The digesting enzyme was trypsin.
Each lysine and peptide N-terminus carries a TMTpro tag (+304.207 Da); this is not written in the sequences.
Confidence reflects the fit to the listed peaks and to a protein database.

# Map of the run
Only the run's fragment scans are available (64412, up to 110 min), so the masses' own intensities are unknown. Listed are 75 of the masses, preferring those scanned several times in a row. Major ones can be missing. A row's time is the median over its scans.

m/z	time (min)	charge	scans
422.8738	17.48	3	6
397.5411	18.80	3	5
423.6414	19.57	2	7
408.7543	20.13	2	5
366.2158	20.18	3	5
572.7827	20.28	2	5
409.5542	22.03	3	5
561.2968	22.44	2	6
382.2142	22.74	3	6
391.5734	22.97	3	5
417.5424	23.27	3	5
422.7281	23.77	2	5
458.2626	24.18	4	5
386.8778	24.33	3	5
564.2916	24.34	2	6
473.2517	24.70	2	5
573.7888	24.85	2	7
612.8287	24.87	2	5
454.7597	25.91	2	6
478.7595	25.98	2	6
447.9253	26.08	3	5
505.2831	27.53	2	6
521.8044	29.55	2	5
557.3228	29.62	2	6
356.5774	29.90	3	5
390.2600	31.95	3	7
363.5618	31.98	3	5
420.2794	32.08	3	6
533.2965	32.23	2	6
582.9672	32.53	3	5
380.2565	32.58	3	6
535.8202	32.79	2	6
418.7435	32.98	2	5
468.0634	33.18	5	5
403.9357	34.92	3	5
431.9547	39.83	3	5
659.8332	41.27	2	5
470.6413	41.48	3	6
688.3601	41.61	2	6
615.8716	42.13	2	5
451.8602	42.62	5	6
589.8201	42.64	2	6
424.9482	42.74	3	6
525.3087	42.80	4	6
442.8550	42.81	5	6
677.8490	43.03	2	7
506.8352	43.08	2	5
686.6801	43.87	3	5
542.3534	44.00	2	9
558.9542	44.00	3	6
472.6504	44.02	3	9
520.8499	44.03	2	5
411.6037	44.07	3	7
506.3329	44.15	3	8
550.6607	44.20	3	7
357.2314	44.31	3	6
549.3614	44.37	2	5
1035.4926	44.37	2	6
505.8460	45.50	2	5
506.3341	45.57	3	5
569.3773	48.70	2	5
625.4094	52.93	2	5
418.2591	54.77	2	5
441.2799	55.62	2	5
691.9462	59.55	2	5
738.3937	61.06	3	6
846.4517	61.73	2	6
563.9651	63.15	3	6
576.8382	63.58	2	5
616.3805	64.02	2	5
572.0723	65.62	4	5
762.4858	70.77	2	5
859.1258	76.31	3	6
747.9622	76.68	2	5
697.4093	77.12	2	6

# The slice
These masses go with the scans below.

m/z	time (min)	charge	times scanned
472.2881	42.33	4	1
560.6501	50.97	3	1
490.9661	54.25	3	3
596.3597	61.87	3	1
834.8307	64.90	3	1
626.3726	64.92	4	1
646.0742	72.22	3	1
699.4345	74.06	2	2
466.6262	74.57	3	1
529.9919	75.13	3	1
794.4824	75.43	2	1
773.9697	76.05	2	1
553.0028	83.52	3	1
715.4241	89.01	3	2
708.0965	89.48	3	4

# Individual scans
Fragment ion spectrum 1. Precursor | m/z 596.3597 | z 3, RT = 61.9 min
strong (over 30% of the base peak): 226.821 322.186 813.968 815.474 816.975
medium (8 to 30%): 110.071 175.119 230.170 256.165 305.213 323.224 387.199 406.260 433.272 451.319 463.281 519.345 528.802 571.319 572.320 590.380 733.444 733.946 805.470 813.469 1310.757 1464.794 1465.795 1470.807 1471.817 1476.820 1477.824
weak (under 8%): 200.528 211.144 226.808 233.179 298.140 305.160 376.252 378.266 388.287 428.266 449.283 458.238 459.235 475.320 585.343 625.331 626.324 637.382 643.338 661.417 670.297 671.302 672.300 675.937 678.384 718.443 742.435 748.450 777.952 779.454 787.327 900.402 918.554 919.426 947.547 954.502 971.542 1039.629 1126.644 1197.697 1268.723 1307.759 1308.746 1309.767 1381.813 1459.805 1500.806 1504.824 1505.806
Top hit: TLAASGIKDFR
Conf.: 99%
Peak identities:
y_1	175.119
internal-LAA	256.165
y_2-NH3	305.160
cleaved tag	305.213
y_2	322.186
a_1	378.266
b_1	406.260
b_2	519.345
b_3	590.380
b_4	661.417
b_8^2+	675.937
internal-GIKD	718.443
b_9^2+	733.444
b_9^2+ isotope	733.946
b_5	748.450
b_6	805.470
b_7	918.554
y_6	1039.629
y_7	1126.644
y_8	1197.697
y_9	1268.723
y_10	1381.813

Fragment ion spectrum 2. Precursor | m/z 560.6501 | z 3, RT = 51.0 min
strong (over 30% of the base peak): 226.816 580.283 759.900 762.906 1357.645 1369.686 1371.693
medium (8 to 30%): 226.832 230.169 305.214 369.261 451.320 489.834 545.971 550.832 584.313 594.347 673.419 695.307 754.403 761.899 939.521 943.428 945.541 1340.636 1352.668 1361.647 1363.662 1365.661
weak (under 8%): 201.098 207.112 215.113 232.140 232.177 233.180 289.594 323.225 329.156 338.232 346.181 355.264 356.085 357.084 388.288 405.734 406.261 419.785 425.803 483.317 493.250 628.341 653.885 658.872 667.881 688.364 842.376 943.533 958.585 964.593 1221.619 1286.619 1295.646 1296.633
Top hit: KTFDSFNGR
Conf.: 99%
Peak identities:
y_2-NH3	215.113
y_2	232.140
cleaved tag	305.214
y_3-NH3	329.156
y_3	346.181
b_1^2+	369.261
b_2^2+	419.785
y_4	493.250
b_4^2+	550.832
y_5	580.283
b_5^2+	594.347
b_6-H2O^2+	658.872
b_6^2+	667.881
y_6	695.307
y_7	842.376
y_8	943.428

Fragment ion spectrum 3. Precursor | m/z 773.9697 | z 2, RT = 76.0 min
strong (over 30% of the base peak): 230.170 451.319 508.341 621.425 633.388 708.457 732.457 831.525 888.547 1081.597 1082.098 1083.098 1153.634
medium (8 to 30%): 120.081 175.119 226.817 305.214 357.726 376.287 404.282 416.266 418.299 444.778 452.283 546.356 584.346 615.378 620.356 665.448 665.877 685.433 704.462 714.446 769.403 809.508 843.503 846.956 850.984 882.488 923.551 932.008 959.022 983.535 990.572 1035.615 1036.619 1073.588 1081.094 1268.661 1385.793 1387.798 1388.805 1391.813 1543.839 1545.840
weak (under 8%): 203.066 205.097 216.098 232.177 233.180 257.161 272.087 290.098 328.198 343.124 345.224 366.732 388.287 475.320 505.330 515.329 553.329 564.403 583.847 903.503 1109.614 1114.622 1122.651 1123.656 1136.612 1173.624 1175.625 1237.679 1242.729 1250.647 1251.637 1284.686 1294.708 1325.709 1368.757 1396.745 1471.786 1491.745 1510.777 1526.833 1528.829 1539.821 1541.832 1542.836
Top hit: FTTDLTLK
Conf.: 90%
Peak identities:
immonium F	120.081
cleaved tag	305.214
y_1	451.319
b_1	452.283
b_2	553.329
y_2	564.403
y_3	665.448
b_4	769.403
b_5	882.488
b_6	983.535
Probably mixed in: LGASVVGFSDSANTSLGK, 3+, precursor 773.43. Ions: b_2 475.320, y_2 508.341, b_3 546.356, y_3 621.425, b_4 633.388, y_4 708.457, b_5 732.457, y_5 809.508, b_6 831.525, b_7 888.547, y_6 923.551, b_8 1035.615, b_9 1122.651, b_10 1237.679

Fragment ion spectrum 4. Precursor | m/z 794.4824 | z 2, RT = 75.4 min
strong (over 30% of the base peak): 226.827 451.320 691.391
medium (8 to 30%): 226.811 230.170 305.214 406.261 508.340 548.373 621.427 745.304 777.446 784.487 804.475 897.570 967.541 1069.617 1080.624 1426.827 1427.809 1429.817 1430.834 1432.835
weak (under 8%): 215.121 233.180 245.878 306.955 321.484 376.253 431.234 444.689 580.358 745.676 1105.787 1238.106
Top hit: TLGDIYLGK
Conf.: 99%
Peak identities:
cleaved tag	305.214
b_1	406.261
y_1	451.320
y_2	508.340
a_3	548.373
y_3	621.427
b_4	691.391
y_4	784.487
b_5	804.475
y_5	897.570
b_6	967.541
y_7	1069.617
b_7	1080.624

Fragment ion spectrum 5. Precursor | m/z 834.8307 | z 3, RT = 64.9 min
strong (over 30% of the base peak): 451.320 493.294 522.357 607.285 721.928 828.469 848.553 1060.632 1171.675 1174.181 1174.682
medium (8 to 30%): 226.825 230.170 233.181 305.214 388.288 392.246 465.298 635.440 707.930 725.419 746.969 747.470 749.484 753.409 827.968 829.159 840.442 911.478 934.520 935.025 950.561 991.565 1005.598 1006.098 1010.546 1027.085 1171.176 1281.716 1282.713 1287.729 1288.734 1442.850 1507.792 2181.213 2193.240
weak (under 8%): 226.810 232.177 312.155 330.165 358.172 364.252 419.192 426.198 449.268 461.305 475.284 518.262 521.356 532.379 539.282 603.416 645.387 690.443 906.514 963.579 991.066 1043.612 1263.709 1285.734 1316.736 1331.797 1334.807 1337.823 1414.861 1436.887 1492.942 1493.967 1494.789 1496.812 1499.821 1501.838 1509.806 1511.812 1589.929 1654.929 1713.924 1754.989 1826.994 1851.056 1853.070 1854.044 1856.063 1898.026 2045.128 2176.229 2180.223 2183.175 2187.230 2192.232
Top hit: STPYSAVKPDVNLAK
Conf.: 99%
Peak identities:
cleaved tag	305.214
internal-PDV	312.155
a_1	364.252
b_1	392.246
internal-PYSA	419.192
internal-PDVN	426.198
y_1	451.320
a_2	465.298
b_2-H2O	475.284
b_2	493.294
internal-PYSAV	518.262
y_2	522.357
internal-VK	532.379
internal-PDVNL	539.282
internal-AVK	603.416
y_3	635.440
internal-KPD	645.387
internal-SAVK	690.443
b_8^2+	721.928
a_4	725.419
y_8^2+	746.969
y_8^2+ isotope	747.470
y_4	749.484
b_4	753.409
b_10^2+	827.968
b_10^2+ isotope	828.469
p-NH3^3+	829.159
b_5	840.442
y_5	848.553
b_6	911.478
b_12^2+	934.520
b_12^2+ isotope	935.025
internal-PYSAVK	950.561
y_6	963.579
b_13^2+	991.066
b_13^2+ isotope	991.565
y_13^2+	1005.598
y_13^2+ isotope	1006.098
b_7	1010.546
y_7-NH3	1043.612
y_7	1060.632
a_8	1414.861
b_8	1442.850
y_8	1492.942
b_10	1654.929

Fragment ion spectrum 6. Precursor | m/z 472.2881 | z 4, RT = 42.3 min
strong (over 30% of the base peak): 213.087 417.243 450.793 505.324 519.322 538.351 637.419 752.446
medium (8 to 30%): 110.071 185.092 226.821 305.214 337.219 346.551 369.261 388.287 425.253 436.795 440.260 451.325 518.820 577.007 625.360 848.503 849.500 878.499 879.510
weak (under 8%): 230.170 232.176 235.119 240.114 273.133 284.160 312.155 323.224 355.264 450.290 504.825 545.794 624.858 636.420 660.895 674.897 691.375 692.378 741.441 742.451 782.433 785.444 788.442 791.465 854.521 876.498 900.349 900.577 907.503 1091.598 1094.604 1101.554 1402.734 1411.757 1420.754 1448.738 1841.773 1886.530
Top hit: KYHPDVSK
Conf.: 99%
Peak identities:
immonium H	110.071
internal-PD-CO	185.092
internal-PD	213.087
internal-HP	235.119
cleaved tag	305.214
internal-PDV	312.155
b_3^3+	346.551
b_1^2+	369.261
b_5^3+	417.243
y_5^2+	425.253
b_2^2+	450.793
b_3^2+	519.322
y_2	538.351
b_5^2+	625.360
y_3	637.419
b_6^2+	674.897
y_4	752.446
y_5	849.500
b_2	900.577

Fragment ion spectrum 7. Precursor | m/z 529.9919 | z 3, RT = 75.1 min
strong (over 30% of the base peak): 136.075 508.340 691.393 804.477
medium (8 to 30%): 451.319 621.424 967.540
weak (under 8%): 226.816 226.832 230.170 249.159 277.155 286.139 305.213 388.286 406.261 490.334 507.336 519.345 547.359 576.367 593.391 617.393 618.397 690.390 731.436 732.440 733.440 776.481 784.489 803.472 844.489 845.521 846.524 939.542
Same neutral mass as scan 4, at another charge and at about the same time. Shared peaks include scan 4's b_1, b_4, b_5, b_6, y_1, y_2, y_3 and y_4.
Top hit: TLGDIYLGK
Conf.: 99%
Peak identities:
immonium Y	136.075
internal-IY-CO	249.159
internal-IY	277.155
internal-LGD	286.139
cleaved tag	305.213
b_1	406.261
y_1	451.319
y_2	508.340
b_2	519.345
b_3	576.367
y_3	621.424
b_4	691.393
a_5	776.481
y_4	784.489
b_5	804.477
a_6	939.542
b_6	967.540

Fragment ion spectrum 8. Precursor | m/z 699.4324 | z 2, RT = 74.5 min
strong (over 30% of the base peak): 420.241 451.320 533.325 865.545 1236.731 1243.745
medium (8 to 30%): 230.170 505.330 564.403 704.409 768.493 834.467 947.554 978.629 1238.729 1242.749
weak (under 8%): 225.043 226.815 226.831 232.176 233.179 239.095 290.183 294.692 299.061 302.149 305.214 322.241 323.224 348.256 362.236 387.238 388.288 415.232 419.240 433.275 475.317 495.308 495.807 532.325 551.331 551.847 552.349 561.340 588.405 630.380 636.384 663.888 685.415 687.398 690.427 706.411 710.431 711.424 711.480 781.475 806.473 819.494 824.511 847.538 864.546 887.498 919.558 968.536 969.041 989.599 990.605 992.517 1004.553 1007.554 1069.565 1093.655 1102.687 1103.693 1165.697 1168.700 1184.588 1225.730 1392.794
Top hit: DIPGFIK
Conf.: 95%
Peak identities:
internal-PGF	302.149
cleaved tag	305.214
internal-IPGF	415.232
b_1	420.241
y_5^2+	433.275
y_1	451.320
a_2	505.330
b_2	533.325
y_2	564.403
b_3	630.380
b_4	687.398
p-H2O^2+	690.427
y_4	768.493
a_5	806.473
b_5	834.467
y_5	865.545
a_6	919.558
b_6	947.554
y_6	978.629

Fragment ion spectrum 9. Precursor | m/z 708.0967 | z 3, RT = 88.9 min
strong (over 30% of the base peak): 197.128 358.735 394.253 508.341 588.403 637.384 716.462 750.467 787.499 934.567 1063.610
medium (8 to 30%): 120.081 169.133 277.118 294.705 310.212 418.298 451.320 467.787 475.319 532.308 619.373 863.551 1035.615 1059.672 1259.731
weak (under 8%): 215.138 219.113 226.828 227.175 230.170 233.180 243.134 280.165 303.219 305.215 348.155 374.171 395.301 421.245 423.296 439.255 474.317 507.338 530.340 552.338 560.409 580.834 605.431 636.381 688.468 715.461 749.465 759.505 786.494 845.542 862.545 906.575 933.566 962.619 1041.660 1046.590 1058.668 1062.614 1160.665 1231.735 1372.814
Top hit: LGIQAFEPVLIEGK
Conf.: 99%
Peak identities:
immonium F	120.081
internal-PV-CO	169.133
internal-PV	197.128
internal-IE-CO	215.138
internal-AF	219.113
internal-LI	227.175
internal-IE	243.134
internal-FE	277.118
cleaved tag	305.215
internal-PVL	310.212
internal-AFE	348.155
internal-FEP	374.171
b_1	418.298
internal-PVLI	423.296
internal-EPVL	439.255
y_1	451.320
b_2	475.319
y_2	508.341
y_7^2+	530.340
internal-PVLIE	552.338
a_3	560.409
b_3	588.403
y_3-H2O	619.373
y_3	637.384
a_4	688.468
b_4	716.462
y_4	750.467
a_5	759.505
b_5	787.499
y_5-H2O	845.542
y_5	863.551
a_6	906.575
b_6	934.567
y_6	962.619
a_7	1035.615
y_7-H2O	1041.660
b_7-NH3	1046.590
y_7	1059.672
b_7	1063.610
b_8	1160.665
a_9	1231.735
b_9	1259.731
b_10	1372.814

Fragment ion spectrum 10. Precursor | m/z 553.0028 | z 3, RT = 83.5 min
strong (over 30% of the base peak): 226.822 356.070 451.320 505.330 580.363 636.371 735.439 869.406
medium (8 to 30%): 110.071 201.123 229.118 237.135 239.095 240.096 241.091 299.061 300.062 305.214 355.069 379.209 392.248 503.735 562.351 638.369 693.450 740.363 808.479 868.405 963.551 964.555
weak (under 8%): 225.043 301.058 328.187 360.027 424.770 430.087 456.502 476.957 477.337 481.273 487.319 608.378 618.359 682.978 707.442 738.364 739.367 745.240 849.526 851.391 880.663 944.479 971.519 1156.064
Top hit: SIMVLDLEK at M+1
Conf.: 90%
Peak identities:
internal-LD-CO	201.123
internal-LD	229.118
cleaved tag	305.214
internal-VLD	328.187
b_1	392.248
y_1	451.320
a_2	477.337
b_2-H2O	487.319
b_2	505.330
y_2-H2O	562.351
y_2	580.363
a_3	608.378
b_3-H2O	618.359
b_3	636.371
y_3	693.450
a_4	707.442
b_4	735.439
y_4	808.479
b_6	963.551
b_6 isotope	964.555

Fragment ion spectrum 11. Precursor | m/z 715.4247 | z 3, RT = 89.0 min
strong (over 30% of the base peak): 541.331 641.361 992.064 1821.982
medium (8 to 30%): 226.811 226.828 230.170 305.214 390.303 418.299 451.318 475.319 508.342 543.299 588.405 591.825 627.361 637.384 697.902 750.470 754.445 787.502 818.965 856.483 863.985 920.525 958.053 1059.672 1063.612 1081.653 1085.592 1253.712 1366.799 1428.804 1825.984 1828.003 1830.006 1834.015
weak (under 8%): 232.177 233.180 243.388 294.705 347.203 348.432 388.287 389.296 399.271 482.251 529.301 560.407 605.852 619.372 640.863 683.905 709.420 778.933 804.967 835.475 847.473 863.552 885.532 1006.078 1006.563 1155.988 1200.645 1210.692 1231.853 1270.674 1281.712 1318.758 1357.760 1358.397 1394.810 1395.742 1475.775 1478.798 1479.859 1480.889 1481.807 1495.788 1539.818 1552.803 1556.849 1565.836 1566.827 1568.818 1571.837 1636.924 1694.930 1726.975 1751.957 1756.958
Compared with scan 9, this peptide measures about 21.98 Da heavier. Shared peaks include that scan's b_3, b_5, y_1, y_2, y_3, y_4, y_5 and y_7. Shifted by that mass: that scan's b_7 to 1085.592, b_9 to 1281.712, b_10 to 1394.810.
Top hit: LGIQAFEPVLIEGK plus a sodium ion in place of a proton (+21.982 Da), site not determined
Conf.: 90%
Peak identities:
cleaved tag	305.214
a_1	390.303
b_1	418.299
y_1	451.318
b_2	475.319
y_2	508.342
a_3	560.407
b_3	588.405
y_8^2+	605.852
y_3-H2O	619.372
y_3	637.384
p-H2O^3+	709.420
y_4	750.470
y_11^2+	778.933
b_5	787.502
y_12^2+	835.475
y_5	863.552
y_13^2+	863.985
y_7	1059.672
b_7	1085.592
y_8	1210.692
a_9	1253.712
b_9	1281.712
y_9	1357.760
a_10	1366.799
b_10	1394.810
y_10	1428.804
y_11	1556.849
b_12	1636.924
y_13	1726.975

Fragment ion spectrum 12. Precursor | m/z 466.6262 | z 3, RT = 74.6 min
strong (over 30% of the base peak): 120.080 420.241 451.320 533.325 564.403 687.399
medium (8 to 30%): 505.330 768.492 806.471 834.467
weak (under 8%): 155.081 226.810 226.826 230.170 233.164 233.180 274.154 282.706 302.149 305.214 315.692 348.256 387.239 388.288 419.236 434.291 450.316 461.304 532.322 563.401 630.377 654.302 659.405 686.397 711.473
The same neutral mass as scan 8, in a different charge state and at about the same time. The peaks in common include that scan's b_1, b_2, b_3, b_4, b_5, y_1, y_2 and y_4.
Top hit: DIPGFIK
Conf.: 99%
Peak identities:
immonium F	120.080
internal-PG	155.081
y_2^2+	282.706
internal-PGF	302.149
cleaved tag	305.214
b_1	420.241
y_1-NH3	434.291
y_1	451.320
a_2	505.330
b_2	533.325
y_2	564.403
b_3	630.377
a_4	659.405
b_4	687.399
y_3	711.473
y_4	768.492
a_5	806.471
b_5	834.467

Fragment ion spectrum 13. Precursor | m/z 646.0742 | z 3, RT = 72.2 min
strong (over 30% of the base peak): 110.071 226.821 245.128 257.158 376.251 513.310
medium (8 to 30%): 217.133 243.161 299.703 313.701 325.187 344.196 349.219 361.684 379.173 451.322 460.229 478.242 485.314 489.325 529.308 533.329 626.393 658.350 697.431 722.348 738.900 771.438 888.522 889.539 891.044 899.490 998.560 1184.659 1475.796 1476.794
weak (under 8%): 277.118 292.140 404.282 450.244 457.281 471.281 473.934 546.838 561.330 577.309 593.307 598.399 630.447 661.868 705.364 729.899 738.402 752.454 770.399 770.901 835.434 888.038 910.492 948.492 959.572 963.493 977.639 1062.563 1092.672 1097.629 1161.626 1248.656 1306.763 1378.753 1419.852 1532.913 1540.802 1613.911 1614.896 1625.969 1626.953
Top hit: VLIVDDSAVIRK
Conf.: 90%
Peak identities:
b_1	404.282
y_1	451.322
y_6^2+	489.325
y_7^2+	546.838
b_3	630.447
b_6	959.572
y_6	977.639
y_7	1092.672
y_9	1306.763
y_10	1419.852
y_11	1532.913
Probably mixed in: AHLAPFVPGHSVVQIEGM[Oxidation]LTR, 4+, precursor 645.61. Ions: b_2 513.310, y_5 593.307, b_3 626.393, b_4 697.431, y_6 722.348, y_7 835.434, y_8 963.493, y_9 1062.563, y_10 1161.626, y_11 1248.656

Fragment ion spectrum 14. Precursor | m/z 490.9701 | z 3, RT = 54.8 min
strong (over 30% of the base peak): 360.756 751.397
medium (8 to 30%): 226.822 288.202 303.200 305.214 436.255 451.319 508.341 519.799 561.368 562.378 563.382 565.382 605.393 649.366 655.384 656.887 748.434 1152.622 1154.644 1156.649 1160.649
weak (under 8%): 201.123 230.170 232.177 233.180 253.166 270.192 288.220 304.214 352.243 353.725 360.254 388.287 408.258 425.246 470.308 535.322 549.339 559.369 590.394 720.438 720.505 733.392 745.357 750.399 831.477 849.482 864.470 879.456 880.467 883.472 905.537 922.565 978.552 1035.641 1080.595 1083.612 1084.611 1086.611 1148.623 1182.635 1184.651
Top hit: MISDIRK
Conf.: 95%
Peak identities:
y_2^2+	304.214
cleaved tag	305.214
y_3-NH3^2+	352.243
y_3^2+	360.756
a_1	408.258
b_1	436.255
y_1	451.319
b_2	549.339
y_2-NH3	590.394
y_3	720.505
b_4-H2O	733.392
b_4	751.397
y_5-NH3	905.537
y_5	922.565
y_6	1035.641

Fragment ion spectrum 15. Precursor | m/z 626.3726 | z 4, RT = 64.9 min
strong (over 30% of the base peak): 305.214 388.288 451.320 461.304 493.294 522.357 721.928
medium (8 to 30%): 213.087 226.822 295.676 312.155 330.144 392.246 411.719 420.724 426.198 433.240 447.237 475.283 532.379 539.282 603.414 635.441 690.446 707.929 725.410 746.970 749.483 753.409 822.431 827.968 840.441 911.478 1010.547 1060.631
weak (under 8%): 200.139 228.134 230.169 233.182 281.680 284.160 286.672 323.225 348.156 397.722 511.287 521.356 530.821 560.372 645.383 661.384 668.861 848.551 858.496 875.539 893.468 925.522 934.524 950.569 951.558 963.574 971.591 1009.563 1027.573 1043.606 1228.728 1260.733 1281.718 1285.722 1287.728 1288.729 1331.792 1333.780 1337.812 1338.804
The same neutral mass as scan 5, in a different charge state and at about the same time. Recurring here: that scan's y_1, y_2, y_3, y_4, y_5, y_6, y_7 and y_8^2+.
Top hit: STPYSAVKPDVNLAK
Conf.: 99%
Peak identities:
internal-NL-CO	200.139
internal-PD	213.087
internal-NL	228.134
cleaved tag	305.214
internal-PDV	312.155
internal-PYS-H2O	330.144
internal-PYS	348.156
b_1	392.246
internal-PDVN	426.198
y_1	451.320
b_2-H2O	475.283
b_2	493.294
y_2	522.357
y_7^2+	530.821
internal-VK	532.379
internal-PDVNL	539.282
internal-AVK	603.414
y_3	635.441
internal-SAVK	690.446
b_8^2+	721.928
a_4	725.410
y_8^2+	746.970
y_4	749.483
b_4	753.409
b_5-H2O	822.431
b_10^2+	827.968
b_5	840.441
y_5	848.551
y_11^2+	875.539
b_6-H2O	893.468
b_6	911.478
b_12-H2O^2+	925.522
b_12^2+	934.524
internal-PYSAVK	950.569
y_6	963.574
b_7	1010.547
y_7-NH3	1043.606
y_7	1060.631

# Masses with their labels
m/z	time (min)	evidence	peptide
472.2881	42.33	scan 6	KYHPDVSK
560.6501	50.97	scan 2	KTFDSFNGR
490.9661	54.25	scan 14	MISDIRK
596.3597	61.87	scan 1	TLAASGIKDFR
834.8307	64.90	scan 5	STPYSAVKPDVNLAK
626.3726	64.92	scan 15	STPYSAVKPDVNLAK
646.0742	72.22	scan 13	VLIVDDSAVIRK
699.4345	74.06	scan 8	DIPGFIK
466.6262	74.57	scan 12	DIPGFIK
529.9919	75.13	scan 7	TLGDIYLGK
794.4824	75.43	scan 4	TLGDIYLGK
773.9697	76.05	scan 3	FTTDLTLK
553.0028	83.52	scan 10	SIMVLDLEK at M+1
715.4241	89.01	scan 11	LGIQAFEPVLIEGK plus a sodium ion in place of a proton (+21.982 Da), site not determined
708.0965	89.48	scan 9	LGIQAFEPVLIEGK